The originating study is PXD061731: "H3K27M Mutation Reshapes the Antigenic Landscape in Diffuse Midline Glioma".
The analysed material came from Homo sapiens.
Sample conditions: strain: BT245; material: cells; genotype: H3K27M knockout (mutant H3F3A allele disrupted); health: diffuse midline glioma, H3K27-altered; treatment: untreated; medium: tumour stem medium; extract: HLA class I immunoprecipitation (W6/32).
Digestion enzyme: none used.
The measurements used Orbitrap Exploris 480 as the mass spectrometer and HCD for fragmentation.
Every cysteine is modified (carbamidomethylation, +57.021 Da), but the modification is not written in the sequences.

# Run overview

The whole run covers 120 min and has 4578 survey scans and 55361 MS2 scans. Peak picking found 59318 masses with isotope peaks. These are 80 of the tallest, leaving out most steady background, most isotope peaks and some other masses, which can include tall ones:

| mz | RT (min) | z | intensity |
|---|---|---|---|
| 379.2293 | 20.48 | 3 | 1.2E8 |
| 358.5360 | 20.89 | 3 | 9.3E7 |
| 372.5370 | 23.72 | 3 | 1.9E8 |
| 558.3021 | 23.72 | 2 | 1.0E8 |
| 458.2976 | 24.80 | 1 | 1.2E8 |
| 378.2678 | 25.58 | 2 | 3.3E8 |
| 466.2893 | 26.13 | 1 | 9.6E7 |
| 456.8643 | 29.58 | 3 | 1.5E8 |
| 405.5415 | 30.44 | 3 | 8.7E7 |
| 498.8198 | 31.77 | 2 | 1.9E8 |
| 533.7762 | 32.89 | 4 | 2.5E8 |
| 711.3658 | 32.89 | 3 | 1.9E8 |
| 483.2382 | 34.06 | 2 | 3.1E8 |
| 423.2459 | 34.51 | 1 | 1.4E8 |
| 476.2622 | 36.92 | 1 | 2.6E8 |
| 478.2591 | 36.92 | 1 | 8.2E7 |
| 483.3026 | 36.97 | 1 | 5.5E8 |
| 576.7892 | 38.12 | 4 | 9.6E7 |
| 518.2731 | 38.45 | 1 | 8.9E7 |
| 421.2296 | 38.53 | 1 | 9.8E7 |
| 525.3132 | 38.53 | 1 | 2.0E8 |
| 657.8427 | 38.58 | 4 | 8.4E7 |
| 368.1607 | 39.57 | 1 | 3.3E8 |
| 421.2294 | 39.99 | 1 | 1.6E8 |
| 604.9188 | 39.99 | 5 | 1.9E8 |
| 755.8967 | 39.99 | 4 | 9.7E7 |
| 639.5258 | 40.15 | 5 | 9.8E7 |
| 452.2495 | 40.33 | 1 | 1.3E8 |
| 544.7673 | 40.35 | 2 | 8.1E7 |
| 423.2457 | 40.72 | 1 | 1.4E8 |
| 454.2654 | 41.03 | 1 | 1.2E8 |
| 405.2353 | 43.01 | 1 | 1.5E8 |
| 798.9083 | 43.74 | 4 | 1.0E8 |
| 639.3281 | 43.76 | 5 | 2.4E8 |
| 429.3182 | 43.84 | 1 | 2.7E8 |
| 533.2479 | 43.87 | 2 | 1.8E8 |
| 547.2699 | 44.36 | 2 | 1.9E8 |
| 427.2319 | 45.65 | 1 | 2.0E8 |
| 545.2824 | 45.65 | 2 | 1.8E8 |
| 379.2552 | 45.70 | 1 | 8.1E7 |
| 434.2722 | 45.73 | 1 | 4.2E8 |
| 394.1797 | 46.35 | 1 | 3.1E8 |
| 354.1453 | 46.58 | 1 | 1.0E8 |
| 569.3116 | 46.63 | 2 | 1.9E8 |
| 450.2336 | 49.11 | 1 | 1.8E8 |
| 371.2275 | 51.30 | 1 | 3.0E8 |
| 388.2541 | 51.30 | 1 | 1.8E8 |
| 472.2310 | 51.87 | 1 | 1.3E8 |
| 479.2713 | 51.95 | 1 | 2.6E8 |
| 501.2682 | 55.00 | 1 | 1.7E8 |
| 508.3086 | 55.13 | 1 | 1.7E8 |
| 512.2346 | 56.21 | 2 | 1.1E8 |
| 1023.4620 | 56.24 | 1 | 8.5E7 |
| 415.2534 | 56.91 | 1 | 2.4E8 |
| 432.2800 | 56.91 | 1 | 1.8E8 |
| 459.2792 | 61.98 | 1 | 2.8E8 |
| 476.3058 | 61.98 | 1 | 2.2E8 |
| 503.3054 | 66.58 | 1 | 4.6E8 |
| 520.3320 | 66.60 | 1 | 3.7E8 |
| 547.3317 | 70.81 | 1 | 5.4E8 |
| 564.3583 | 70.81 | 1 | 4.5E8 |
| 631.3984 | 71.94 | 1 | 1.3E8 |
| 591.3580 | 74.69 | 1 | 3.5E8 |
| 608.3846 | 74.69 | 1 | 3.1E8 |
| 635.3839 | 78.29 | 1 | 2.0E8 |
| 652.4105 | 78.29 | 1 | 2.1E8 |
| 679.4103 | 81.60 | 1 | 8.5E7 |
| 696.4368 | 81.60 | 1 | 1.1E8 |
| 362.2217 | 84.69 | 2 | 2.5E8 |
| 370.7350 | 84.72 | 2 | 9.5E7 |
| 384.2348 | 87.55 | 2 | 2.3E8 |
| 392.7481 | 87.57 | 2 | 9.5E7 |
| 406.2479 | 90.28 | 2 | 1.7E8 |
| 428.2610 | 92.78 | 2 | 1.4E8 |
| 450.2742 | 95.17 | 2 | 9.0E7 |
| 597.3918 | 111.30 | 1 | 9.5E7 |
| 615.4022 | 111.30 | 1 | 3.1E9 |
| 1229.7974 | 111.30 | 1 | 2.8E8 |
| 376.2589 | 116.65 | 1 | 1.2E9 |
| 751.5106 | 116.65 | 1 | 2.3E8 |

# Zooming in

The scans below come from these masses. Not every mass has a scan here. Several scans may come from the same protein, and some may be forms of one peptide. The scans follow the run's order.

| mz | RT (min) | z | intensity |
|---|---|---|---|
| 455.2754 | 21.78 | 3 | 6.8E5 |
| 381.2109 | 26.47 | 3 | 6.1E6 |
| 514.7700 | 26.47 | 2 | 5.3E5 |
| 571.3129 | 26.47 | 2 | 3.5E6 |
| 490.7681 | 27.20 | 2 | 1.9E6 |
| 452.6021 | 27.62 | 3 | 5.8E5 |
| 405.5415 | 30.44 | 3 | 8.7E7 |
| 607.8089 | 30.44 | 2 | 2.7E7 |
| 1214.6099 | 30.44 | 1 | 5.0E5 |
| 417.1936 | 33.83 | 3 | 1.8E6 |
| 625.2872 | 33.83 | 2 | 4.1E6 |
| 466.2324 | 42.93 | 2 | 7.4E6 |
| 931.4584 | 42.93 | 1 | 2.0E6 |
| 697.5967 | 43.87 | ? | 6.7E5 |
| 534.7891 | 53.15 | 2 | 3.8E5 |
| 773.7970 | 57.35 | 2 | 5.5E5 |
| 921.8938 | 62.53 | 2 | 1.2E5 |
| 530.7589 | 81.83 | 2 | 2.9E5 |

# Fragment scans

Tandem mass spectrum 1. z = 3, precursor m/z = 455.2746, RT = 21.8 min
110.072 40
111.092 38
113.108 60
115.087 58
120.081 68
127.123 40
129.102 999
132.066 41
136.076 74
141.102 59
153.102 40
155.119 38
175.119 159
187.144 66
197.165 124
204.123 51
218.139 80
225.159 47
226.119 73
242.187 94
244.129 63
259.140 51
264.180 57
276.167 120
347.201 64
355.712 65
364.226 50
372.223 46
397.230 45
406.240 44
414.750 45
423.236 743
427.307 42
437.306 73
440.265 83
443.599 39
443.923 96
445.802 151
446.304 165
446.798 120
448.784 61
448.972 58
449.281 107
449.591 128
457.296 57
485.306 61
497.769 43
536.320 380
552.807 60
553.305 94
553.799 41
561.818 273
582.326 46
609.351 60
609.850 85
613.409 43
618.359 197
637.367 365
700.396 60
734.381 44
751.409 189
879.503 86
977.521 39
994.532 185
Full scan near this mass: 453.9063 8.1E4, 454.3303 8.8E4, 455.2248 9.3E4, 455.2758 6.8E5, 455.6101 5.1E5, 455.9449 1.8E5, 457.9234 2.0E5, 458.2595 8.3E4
Interpreted peaks: 175.119 -> y1 +R, 276.167 -> y2 +T, 423.236 -> y3 +F, 536.320 -> y4 +L, 637.367 -> y5 +T, 751.409 -> y6 +N, 879.503 -> y7 +K, 994.532 -> y8 +D, 497.769 -> y8 2+, 561.818 -> y9 2+ +K, 618.359 -> y10 2+ +L, 242.187 -> b2 +KL, 485.306 -> b4 +KD, 613.409 -> b5 +K, 364.226 -> b6 2+ +N, 414.750 -> b7 2+ +T, 259.140 -> y2-NH3, 734.381 -> y6-NH3, 552.807 -> y9-H2O 2+, 553.305 -> y9-NH3 2+, 609.351 -> y10-H2O 2+, 609.850 -> y10-NH3 2+, 225.159 -> b2-NH3, 355.712 -> b6-NH3 2+, 406.240 -> b7-NH3 2+, 244.129 -> internal KD, 372.223 -> internal KDK, 120.081 -> Imm-F
First choice: KLKDKNTLFTR [99%]
Protein: Structural maintenance of chromosomes flexible hinge domain-containing protein 1 (SMCHD1, A6NHR9)

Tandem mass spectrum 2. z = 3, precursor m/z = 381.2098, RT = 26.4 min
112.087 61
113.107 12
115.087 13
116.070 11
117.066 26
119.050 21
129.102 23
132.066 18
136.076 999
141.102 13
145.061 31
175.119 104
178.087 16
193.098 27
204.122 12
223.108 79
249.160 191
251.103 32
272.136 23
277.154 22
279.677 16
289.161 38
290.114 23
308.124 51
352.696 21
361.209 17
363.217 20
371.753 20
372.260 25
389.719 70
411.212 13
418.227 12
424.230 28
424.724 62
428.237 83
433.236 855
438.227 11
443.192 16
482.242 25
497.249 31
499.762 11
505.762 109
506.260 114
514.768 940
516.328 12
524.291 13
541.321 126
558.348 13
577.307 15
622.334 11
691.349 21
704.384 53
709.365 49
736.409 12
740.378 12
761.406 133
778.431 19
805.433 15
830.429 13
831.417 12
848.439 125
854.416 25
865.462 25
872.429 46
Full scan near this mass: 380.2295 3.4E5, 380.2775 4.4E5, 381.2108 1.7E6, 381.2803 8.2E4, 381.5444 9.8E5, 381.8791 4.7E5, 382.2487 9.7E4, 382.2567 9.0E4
Interpreted peaks: 175.119 -> y1 +R, 289.161 -> y2 +N, 558.348 -> y4 +IR, 279.677 -> y4 2+, 361.209 -> y5 2+ +Y, 778.431 -> y6 +G, 389.719 -> y6 2+, 865.462 -> y7 +S, 433.236 -> y7 2+, 514.768 -> y8 2+ +Y, 277.154 -> b2 +IY, 272.136 -> y2-NH3, 428.237 -> y3-NH3, 541.321 -> y4-NH3, 704.384 -> y5-NH3, 352.696 -> y5-NH3 2+, 761.406 -> y6-NH3, 848.439 -> y7-NH3, 424.230 -> y7-H2O 2+, 424.724 -> y7-NH3 2+, 505.762 -> y8-H2O 2+, 418.227 -> b7-H2O 2+, 249.160 -> a2, 117.066 -> internal SG-CO, 145.061 -> internal SG, 223.108 -> internal YS-CO, 251.103 -> internal YS, 290.114 -> internal YSG-H2O, 308.124 -> internal YSG, 112.087 -> Imm-R-NH3, 136.076 -> Imm-Y, 506.260 -> y8-H2O 2+ M+1
First choice: IYSGYIRNR [99%]
Protein: Structural maintenance of chromosomes flexible hinge domain-containing protein 1 (SMCHD1, A6NHR9)

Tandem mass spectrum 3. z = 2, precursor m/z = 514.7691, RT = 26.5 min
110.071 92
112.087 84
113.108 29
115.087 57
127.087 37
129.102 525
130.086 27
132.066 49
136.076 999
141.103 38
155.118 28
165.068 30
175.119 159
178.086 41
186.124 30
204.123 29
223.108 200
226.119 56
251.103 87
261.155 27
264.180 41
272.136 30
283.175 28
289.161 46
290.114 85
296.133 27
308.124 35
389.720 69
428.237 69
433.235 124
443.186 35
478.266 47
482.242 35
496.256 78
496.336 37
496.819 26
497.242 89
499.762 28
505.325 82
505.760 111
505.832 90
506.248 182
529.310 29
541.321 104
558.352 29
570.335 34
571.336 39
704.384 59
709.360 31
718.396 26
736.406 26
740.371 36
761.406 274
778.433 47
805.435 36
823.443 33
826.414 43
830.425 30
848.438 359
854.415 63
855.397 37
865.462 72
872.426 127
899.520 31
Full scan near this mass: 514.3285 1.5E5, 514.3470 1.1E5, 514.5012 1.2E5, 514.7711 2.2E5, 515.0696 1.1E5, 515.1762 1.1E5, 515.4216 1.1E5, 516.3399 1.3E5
Compared with scan 2, this peptide measures about 113.08 Da lighter. The peaks in common include scan 2's y1, y2, y4, y6, y6 2+, y7 and y7 2+.
Interpreted peaks: 175.119 -> y1 +R, 289.161 -> y2 +N, 558.352 -> y4 +IR, 778.433 -> y6 +GY, 389.720 -> y6 2+, 865.462 -> y7 +S, 433.235 -> y7 2+, 251.103 -> b2 +YS, 308.124 -> b3 +G, 740.371 -> b6 +YIR, 854.415 -> b7 +N, 272.136 -> y2-NH3, 428.237 -> y3-NH3, 541.321 -> y4-NH3, 704.384 -> y5-NH3, 761.406 -> y6-NH3, 848.438 -> y7-NH3, 290.114 -> b3-H2O, 223.108 -> a2, 505.760 -> precursor-H2O 2+, 112.087 -> Imm-R-NH3, 136.076 -> Imm-Y
First choice: YSGYIRNR [99%]
Protein: Structural maintenance of chromosomes flexible hinge domain-containing protein 1 (SMCHD1, A6NHR9)

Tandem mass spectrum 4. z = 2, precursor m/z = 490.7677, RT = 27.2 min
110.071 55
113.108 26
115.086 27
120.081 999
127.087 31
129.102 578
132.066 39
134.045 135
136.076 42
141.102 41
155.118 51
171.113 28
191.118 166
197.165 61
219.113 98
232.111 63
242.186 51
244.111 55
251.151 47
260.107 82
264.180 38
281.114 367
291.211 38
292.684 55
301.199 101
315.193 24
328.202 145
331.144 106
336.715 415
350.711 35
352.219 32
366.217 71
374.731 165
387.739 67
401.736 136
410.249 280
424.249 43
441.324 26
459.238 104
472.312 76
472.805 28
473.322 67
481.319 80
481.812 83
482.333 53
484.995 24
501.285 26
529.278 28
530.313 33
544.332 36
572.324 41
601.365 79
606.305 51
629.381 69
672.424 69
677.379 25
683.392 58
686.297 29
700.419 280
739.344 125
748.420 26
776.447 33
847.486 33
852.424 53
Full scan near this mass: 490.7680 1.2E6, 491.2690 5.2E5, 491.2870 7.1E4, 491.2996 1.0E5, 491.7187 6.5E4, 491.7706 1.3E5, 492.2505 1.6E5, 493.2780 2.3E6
Interpreted peaks: 134.045 -> y1 +D, 281.114 -> y2 +F, 739.344 -> y6, 852.424 -> y7 +I, 242.186 -> b2 +KI, 530.313 -> b4 +KC, 629.381 -> b5 +V, 315.193 -> b5 2+, 700.419 -> b6 +A, 350.711 -> b6 2+, 847.486 -> b7 +F, 424.249 -> b7 2+, 683.392 -> b6-NH3, 672.424 -> a6, 331.144 -> internal CVA, 459.238 -> internal KCVA, 501.285 -> internal IKCV, 120.081 -> Imm-F
First choice: KIKCVAFD [99%]
Protein: Galectin-1 (LGALS1, P09382)

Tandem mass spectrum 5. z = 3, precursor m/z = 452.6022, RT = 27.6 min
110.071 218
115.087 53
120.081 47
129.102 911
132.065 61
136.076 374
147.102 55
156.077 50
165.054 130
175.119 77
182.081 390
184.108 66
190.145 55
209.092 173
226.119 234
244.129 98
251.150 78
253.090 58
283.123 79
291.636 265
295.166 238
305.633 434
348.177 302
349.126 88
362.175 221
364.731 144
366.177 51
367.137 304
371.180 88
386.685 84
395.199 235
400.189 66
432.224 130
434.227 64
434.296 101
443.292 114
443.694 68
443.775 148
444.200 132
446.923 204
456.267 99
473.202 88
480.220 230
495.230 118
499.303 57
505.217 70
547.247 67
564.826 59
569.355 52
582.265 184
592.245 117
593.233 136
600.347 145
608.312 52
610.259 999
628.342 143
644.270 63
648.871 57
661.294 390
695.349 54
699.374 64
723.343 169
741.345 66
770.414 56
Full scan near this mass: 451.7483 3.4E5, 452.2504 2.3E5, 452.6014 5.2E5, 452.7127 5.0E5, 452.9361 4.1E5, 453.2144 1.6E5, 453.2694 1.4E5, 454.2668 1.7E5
Interpreted peaks: 175.119 -> y1 +R, 364.731 -> y7 2+, 564.826 -> y11 2+, 600.347 -> y12 2+ +A, 499.303 -> b5, 628.342 -> b6 +E, 699.374 -> b7 +A, 770.414 -> b8 +A, 456.267 -> y4-NH3, 569.355 -> y5-NH3, 446.923 -> precursor-NH3 3+
First choice: RALSAEAALARAR [90%]
Protein: Protein arginine N-methyltransferase 3 (PRMT3, O60678)

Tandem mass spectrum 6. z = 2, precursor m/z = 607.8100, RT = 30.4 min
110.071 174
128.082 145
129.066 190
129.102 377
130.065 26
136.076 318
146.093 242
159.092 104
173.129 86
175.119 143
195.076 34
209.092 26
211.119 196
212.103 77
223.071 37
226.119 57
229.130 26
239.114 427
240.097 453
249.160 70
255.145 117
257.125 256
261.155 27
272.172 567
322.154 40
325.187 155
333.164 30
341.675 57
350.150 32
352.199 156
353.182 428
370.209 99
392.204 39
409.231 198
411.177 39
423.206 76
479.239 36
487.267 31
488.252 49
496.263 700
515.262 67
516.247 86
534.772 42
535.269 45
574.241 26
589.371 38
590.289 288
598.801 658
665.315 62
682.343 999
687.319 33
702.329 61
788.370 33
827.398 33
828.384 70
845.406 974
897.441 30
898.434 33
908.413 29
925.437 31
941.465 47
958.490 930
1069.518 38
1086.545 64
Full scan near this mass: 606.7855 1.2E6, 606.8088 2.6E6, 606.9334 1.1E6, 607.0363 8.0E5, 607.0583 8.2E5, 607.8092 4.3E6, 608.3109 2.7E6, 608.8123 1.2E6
Interpreted peaks: 175.119 -> y1 +R, 272.172 -> y2 +P, 409.231 -> y3 +H, 496.263 -> y4 +S, 682.343 -> y5 +W, 341.675 -> y5 2+, 845.406 -> y6 +Y, 423.206 -> y6 2+, 958.490 -> y7 +L, 1086.545 -> y8 +Q, 257.125 -> b2 +QQ, 370.209 -> b3 +L, 255.145 -> y2-NH3, 392.204 -> y3-NH3, 479.239 -> y4-NH3, 665.315 -> y5-NH3, 333.164 -> y5-NH3 2+, 827.398 -> y6-H2O, 828.384 -> y6-NH3, 941.465 -> y7-NH3, 1069.518 -> y8-NH3, 534.772 -> y8-H2O 2+, 535.269 -> y8-NH3 2+, 239.114 -> b2-H2O, 240.097 -> b2-NH3, 352.199 -> b3-H2O, 353.182 -> b3-NH3, 515.262 -> b4-H2O, 516.247 -> b4-NH3, 702.329 -> b5-NH3, 788.370 -> b6-H2O, 925.437 -> b7-H2O, 229.130 -> a2, 598.801 -> precursor-H2O 2+, 322.154 -> internal YW-CO, 350.150 -> internal YW, 411.177 -> internal WSH, 574.241 -> internal YWSH, 110.071 -> Imm-H, 136.076 -> Imm-Y, 159.092 -> Imm-W
First choice: QQLYWSHPR [99%]
Protein: Small ribosomal subunit protein uS14 (RPS29, P62273)

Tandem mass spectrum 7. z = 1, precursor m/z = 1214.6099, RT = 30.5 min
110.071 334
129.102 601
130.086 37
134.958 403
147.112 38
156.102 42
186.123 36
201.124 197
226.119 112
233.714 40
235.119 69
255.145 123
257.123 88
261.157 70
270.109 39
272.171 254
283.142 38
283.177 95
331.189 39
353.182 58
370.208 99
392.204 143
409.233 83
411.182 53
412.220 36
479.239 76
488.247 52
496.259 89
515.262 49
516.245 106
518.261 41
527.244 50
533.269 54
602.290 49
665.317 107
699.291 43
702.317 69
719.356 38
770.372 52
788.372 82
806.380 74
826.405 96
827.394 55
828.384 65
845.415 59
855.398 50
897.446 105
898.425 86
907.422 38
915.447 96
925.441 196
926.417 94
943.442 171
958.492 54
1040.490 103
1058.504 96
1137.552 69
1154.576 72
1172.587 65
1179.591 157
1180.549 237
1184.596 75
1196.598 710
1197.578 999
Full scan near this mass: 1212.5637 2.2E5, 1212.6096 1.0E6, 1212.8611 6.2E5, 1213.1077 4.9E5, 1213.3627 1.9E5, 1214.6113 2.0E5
The same neutral mass as scan 6, at another charge and at about the same time. Shared peaks include that scan's b2, b3, y2, y3, y4, y6 and y7.
Interpreted peaks: 272.171 -> y2 +PR, 409.233 -> y3 +H, 496.259 -> y4 +S, 845.415 -> y6 +YW, 958.492 -> y7 +L, 257.123 -> b2 +QQ, 370.208 -> b3 +L, 533.269 -> b4 +Y, 719.356 -> b5 +W, 806.380 -> b6 +S, 943.442 -> b7 +H, 1040.490 -> b8 +P, 479.239 -> y4-NH3, 665.317 -> y5-NH3, 827.394 -> y6-H2O, 828.384 -> y6-NH3, 515.262 -> b4-H2O, 516.245 -> b4-NH3, 702.317 -> b5-NH3, 788.372 -> b6-H2O, 925.441 -> b7-H2O, 926.417 -> b7-NH3, 915.447 -> a7, 1196.598 -> precursor-H2O, 1197.578 -> precursor-NH3, 235.119 -> internal HP, 110.071 -> Imm-H
First choice: QQLYWSHPR [99%]
Protein: Small ribosomal subunit protein uS14 (RPS29, P62273)

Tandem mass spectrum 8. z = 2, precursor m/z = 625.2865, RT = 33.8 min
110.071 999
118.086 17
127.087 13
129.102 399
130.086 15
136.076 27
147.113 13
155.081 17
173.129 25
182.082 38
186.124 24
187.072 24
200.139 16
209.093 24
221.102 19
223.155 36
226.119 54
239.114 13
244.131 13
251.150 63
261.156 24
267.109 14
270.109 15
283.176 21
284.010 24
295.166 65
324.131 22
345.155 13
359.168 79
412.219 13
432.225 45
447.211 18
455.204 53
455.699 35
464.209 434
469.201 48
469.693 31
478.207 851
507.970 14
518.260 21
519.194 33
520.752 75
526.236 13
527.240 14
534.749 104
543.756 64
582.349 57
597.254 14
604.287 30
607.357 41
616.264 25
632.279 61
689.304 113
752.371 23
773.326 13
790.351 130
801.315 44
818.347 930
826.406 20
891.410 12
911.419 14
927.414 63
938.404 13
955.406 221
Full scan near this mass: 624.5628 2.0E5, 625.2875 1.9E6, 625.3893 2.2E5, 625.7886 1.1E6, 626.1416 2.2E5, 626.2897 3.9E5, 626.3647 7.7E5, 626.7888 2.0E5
Interpreted peaks: 182.082 -> y1 +Y, 295.166 -> y2 +L, 432.225 -> y3 +H, 891.410 -> y7, 359.168 -> b3 +RSD, 519.194 -> b4 +C, 632.279 -> b5 +L, 689.304 -> b6 +G, 345.155 -> b6 2+, 818.347 -> b7 +E, 955.406 -> b8 +H, 478.207 -> b8 2+, 534.749 -> b9 2+ +L, 801.315 -> b7-NH3, 469.201 -> b8-H2O 2+, 469.693 -> b8-NH3 2+, 526.236 -> b9-NH3 2+, 604.287 -> a5, 790.351 -> a7, 927.414 -> a8, 187.072 -> internal GE, 223.155 -> internal HL-CO, 239.114 -> internal EH-CO, 251.150 -> internal HL, 267.109 -> internal EH, 324.131 -> internal GEH, 110.071 -> Imm-H, 136.076 -> Imm-Y
First choice: RSDCLGEHLY [99%]
Protein: Methylosome subunit pICln (CLNS1A, P54105)

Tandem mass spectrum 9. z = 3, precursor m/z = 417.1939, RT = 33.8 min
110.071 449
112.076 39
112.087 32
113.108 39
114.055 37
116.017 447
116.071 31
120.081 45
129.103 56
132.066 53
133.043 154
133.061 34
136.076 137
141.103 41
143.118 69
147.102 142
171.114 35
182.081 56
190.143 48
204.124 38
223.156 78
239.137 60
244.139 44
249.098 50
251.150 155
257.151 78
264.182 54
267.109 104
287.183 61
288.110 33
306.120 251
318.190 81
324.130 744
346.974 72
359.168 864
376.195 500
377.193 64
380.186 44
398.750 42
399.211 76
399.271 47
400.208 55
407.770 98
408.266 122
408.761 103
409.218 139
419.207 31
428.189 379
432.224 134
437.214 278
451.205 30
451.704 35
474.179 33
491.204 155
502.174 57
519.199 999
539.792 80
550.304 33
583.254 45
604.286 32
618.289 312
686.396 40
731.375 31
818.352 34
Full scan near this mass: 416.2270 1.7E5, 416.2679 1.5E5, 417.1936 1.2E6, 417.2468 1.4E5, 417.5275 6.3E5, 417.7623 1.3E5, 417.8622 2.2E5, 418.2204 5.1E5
The same neutral mass as scan 8, at another charge and at about the same time. Recurring here: scan 8's b3, b4, b7, y1 and y3.
Interpreted peaks: 182.081 -> y1 +Y, 432.224 -> y3 +HL, 618.289 -> y5 +GE, 731.375 -> y6 +L, 244.139 -> b2 +RS, 359.168 -> b3 +D, 519.199 -> b4 +C, 818.352 -> b7 +LGE, 502.174 -> b4-NH3, 491.204 -> a4, 306.120 -> internal GEH-H2O, 324.130 -> internal GEH, 437.214 -> internal LGEH, 110.071 -> Imm-H, 112.087 -> Imm-R-NH3, 133.043 -> Imm-C(cam), 136.076 -> Imm-Y
First choice: RSDCLGEHLY [99%]
Protein: Methylosome subunit pICln (CLNS1A, P54105)

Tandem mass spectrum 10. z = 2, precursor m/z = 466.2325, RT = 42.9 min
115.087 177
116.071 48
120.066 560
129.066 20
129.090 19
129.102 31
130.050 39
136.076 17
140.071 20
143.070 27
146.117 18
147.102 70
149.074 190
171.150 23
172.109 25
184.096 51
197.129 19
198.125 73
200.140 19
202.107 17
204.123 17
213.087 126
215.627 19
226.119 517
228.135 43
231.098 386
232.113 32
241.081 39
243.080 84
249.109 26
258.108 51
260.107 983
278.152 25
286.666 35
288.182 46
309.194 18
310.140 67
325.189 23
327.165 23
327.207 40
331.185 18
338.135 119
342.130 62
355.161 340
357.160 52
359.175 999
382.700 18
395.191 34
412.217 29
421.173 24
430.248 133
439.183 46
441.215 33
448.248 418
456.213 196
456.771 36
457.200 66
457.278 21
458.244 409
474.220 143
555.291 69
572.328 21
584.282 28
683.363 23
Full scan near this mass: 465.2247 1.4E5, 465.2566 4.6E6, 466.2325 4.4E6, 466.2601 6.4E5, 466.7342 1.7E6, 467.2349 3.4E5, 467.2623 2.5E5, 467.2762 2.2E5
Interpreted peaks: 120.066 -> y1 +T, 249.109 -> y2 +E, 474.220 -> y4 +PQ, 260.107 -> b2 +MQ, 359.175 -> b3 +V, 458.244 -> b4 +V, 231.098 -> y2-H2O, 456.213 -> y4-H2O, 243.080 -> b2-NH3, 441.215 -> b4-NH3, 232.113 -> a2, 331.185 -> a3, 430.248 -> a4, 197.129 -> internal VP, 198.125 -> internal PQ-CO, 200.140 -> internal QV-CO, 226.119 -> internal PQ, 228.135 -> internal QV, 258.108 -> internal QE, 325.189 -> internal VPQ, 355.161 -> internal PQE
First choice: MQVVPQET [99%]
Protein: Large neutral amino acids transporter small subunit 1 (SLC7A5, Q01650)

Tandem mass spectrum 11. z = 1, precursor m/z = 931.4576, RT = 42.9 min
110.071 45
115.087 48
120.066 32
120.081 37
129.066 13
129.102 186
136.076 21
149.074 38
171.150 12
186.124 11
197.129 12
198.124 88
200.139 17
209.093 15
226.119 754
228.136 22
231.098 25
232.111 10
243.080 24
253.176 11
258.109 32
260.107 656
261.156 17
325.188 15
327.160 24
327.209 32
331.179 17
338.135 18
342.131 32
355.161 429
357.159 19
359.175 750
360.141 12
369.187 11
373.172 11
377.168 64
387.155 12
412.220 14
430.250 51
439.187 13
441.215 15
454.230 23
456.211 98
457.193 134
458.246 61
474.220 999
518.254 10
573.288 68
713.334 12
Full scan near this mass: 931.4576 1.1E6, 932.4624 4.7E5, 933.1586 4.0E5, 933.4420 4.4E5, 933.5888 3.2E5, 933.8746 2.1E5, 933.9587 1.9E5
Same neutral mass as scan 10, in a different charge state and at about the same time. The peaks in common include scan 10's b2, b3, b4, y1 and y4.
Interpreted peaks: 120.066 -> y1 +T, 377.168 -> y3 +QE, 474.220 -> y4 +P, 573.288 -> y5 +V, 260.107 -> b2 +MQ, 359.175 -> b3 +V, 458.246 -> b4 +V, 231.098 -> y2-H2O, 456.211 -> y4-H2O, 457.193 -> y4-NH3, 441.215 -> b4-NH3, 232.111 -> a2, 331.179 -> a3, 430.250 -> a4, 197.129 -> internal VP, 198.124 -> internal PQ-CO, 200.139 -> internal QV-CO, 226.119 -> internal PQ, 228.136 -> internal QV, 258.109 -> internal QE, 325.188 -> internal VPQ, 355.161 -> internal PQE, 454.230 -> internal VPQE
First choice: MQVVPQET [98%]
Protein: Large neutral amino acids transporter small subunit 1 (SLC7A5, Q01650)

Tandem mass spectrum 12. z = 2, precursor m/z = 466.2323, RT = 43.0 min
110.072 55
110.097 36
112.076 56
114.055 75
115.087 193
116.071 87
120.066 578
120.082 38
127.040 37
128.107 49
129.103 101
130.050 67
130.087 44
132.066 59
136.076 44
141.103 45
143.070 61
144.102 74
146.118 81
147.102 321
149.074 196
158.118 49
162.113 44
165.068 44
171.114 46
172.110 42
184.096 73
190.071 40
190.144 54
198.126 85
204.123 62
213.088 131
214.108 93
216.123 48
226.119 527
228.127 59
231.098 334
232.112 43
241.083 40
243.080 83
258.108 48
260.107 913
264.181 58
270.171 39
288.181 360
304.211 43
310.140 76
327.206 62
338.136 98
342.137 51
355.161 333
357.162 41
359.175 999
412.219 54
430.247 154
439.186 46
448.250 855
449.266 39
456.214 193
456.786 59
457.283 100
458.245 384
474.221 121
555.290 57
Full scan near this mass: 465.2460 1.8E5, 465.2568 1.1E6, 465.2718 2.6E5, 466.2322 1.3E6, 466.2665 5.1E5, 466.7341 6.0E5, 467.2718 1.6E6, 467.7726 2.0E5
The same neutral mass as scan 11, at another charge and at about the same time. The peaks in common include scan 11's b2, b3, b4, y1 and y4.
Interpreted peaks: 120.066 -> y1 +T, 474.221 -> y4 +PQE, 260.107 -> b2 +MQ, 359.175 -> b3 +V, 458.245 -> b4 +V, 231.098 -> y2-H2O, 456.214 -> y4-H2O, 243.080 -> b2-NH3, 232.112 -> a2, 430.247 -> a4, 327.206 -> internal QVV, 355.161 -> internal PQE
First choice: MQVVPQET [98%]
Protein: Large neutral amino acids transporter small subunit 1 (SLC7A5, Q01650)

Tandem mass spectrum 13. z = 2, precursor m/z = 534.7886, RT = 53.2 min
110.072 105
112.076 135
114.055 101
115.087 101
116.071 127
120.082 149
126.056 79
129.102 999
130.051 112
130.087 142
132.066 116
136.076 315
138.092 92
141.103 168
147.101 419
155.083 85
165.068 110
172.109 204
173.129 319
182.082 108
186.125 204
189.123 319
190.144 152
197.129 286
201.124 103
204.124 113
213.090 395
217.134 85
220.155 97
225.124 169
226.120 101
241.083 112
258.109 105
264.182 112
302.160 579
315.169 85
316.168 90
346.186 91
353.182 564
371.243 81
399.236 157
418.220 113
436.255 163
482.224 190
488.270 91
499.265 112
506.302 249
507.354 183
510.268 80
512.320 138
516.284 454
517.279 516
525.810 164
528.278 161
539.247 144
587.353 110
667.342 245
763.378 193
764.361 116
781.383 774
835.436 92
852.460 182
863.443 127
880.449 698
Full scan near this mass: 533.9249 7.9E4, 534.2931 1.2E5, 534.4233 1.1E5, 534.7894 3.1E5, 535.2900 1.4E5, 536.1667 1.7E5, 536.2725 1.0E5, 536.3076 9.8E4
Interpreted peaks: 189.123 -> y2 +IG, 587.353 -> y6, 225.124 -> b2 +[-17.0265]-QL, 353.182 -> b3 +Q, 482.224 -> b4 +E, 539.247 -> b5 +G, 667.342 -> b6 +K, 781.383 -> b7 +N, 880.449 -> b8 +V, 763.378 -> b7-H2O, 764.361 -> b7-NH3, 488.270 -> b9-H2O 2+, 197.129 -> a2, 852.460 -> a8, 399.236 -> internal GKNV
First choice: [-17.0265]-QLQEGKNVIG [95%]
Protein: Transgelin-2 (TAGLN2, P37802)

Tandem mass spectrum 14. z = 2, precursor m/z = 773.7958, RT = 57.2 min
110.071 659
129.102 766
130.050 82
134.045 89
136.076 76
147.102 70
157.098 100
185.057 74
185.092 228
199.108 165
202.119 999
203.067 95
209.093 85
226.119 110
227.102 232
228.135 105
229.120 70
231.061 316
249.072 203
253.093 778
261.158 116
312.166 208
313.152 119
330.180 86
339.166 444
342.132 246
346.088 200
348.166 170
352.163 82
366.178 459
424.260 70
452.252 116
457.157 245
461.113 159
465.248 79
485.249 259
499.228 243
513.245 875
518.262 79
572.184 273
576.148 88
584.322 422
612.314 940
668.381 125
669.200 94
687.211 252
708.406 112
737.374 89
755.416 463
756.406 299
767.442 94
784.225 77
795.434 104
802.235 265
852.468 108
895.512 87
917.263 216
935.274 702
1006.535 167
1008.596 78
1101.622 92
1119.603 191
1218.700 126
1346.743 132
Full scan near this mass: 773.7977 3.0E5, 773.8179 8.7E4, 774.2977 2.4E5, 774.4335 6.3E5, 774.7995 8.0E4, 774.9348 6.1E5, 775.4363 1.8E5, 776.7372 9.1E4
Interpreted peaks: 134.045 -> y1 +D, 249.072 -> y2 +D, 935.274 -> y8, 253.093 -> b2 +HD, 366.178 -> b3 +I, 513.245 -> b4 +F, 612.314 -> b5 +V, 231.061 -> y2-H2O, 346.088 -> y3-H2O, 461.113 -> y4-H2O, 576.148 -> y5-H2O, 917.263 -> y8-H2O, 348.166 -> b3-H2O, 485.249 -> a4, 584.322 -> a5, 342.132 -> internal PED, 457.157 -> internal PEDD, 572.184 -> internal PEDDD, 687.211 -> internal PEDDDD, 110.071 -> Imm-H
First choice: HDIFVPEDDDDDD [99%]
Protein: Essential MCU regulator, mitochondrial (SMDT1, Q9H4I9)

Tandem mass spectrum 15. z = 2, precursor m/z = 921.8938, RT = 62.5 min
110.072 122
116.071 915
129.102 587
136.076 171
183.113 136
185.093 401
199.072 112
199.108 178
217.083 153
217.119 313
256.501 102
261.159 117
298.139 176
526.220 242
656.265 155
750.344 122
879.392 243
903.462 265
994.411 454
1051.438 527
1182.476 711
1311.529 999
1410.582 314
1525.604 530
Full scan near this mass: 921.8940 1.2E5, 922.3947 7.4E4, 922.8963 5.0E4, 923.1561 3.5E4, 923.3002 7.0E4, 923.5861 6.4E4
Interpreted peaks: 116.071 -> y1 +P, 217.119 -> y2 +T, 750.344 -> b6, 879.392 -> b7 +E, 994.411 -> b8 +D, 1051.438 -> b9 +G, 526.220 -> b9 2+, 1182.476 -> b10 +M, 1311.529 -> b11 +E, 656.265 -> b11 2+, 1410.582 -> b12 +V, 1525.604 -> b13 +D, 199.108 -> y2-H2O, 298.139 -> b3-H2O, 199.072 -> internal DT-H2O, 217.083 -> internal DT, 136.076 -> Imm-Y
First choice: DSIRDYEDGMEVDTTP [99%]
Protein: Methylosome subunit pICln (CLNS1A, P54105)

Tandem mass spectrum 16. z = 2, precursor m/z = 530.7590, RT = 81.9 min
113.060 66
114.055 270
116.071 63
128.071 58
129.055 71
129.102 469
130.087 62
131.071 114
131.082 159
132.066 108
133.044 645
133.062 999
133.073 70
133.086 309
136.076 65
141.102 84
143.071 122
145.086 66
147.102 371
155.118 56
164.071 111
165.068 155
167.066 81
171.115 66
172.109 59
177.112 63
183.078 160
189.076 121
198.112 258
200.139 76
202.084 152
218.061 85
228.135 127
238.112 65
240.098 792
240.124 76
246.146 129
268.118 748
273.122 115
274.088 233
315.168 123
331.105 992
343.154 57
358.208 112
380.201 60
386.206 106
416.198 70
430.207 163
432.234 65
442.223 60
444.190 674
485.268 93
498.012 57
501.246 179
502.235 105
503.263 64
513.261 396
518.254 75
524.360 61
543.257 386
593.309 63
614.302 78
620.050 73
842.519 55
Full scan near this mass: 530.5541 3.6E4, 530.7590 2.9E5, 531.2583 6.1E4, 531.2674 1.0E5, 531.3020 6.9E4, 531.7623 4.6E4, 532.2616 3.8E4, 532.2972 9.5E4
Interpreted peaks: 133.062 -> y1 +N, 246.146 -> y2 +L, 518.254 -> y5 +ASN, 114.055 -> b1 +[+42.0106]-A, 274.088 -> b2 +C, 331.105 -> b3 +G, 444.190 -> b4 +L, 543.257 -> b5 +V, 614.302 -> b6 +A, 228.135 -> y2-H2O, 416.198 -> a4, 315.168 -> internal SNL, 386.206 -> internal ASNL, 133.044 -> Imm-C(cam)
First choice: [+42.0106]-ACGLVASNLN [99%]
Protein: Galectin-1 (LGALS1, P09382)

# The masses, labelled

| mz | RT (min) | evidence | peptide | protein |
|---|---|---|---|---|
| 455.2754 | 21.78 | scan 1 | KLKDKNTLFTR | SMCHD1 |
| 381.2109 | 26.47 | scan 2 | IYSGYIRNR | SMCHD1 |
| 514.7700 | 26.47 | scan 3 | YSGYIRNR | SMCHD1 |
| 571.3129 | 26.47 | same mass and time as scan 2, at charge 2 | IYSGYIRNR | SMCHD1 |
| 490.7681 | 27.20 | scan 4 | KIKCVAFD | LGALS1 |
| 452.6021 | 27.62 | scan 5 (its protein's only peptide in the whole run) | RALSAEAALARAR | PRMT3 (rests on one peptide) |
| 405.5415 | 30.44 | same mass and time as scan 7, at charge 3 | QQLYWSHPR | RPS29 |
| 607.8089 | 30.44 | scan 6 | QQLYWSHPR | RPS29 |
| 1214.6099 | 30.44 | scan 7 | QQLYWSHPR | RPS29 |
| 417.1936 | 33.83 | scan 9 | RSDCLGEHLY | CLNS1A |
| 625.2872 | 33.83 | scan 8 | RSDCLGEHLY | CLNS1A |
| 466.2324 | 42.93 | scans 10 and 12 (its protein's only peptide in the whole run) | MQVVPQET | SLC7A5 (rests on one peptide) |
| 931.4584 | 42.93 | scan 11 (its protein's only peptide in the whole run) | MQVVPQET | SLC7A5 (rests on one peptide) |
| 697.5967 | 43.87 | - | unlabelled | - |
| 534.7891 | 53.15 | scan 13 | [-17.0265]-QLQEGKNVIG | TAGLN2 |
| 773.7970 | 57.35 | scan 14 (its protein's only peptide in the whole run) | HDIFVPEDDDDDD | SMDT1 (rests on one peptide) |
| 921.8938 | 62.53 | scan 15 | DSIRDYEDGMEVDTTP | CLNS1A |
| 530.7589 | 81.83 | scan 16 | [+42.0106]-ACGLVASNLN | LGALS1 |

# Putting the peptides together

- Scans 1, 2 and 3: 3 peptides of Structural maintenance of chromosomes flexible hinge domain-containing protein 1 (SMCHD1, A6NHR9). These scans cover residues 282-290 and 534-544 of its 2005 residues.
- Scans 4 and 16: 2 peptides of Galectin-1 (LGALS1, P09382). These scans cover residues 2-11 and 128-135 of its 135 residues.
- Scans 8, 9 and 15: 2 peptides of Methylosome subunit pICln (CLNS1A, P54105). These scans cover residues 70-79 and 209-224 of its 237 residues.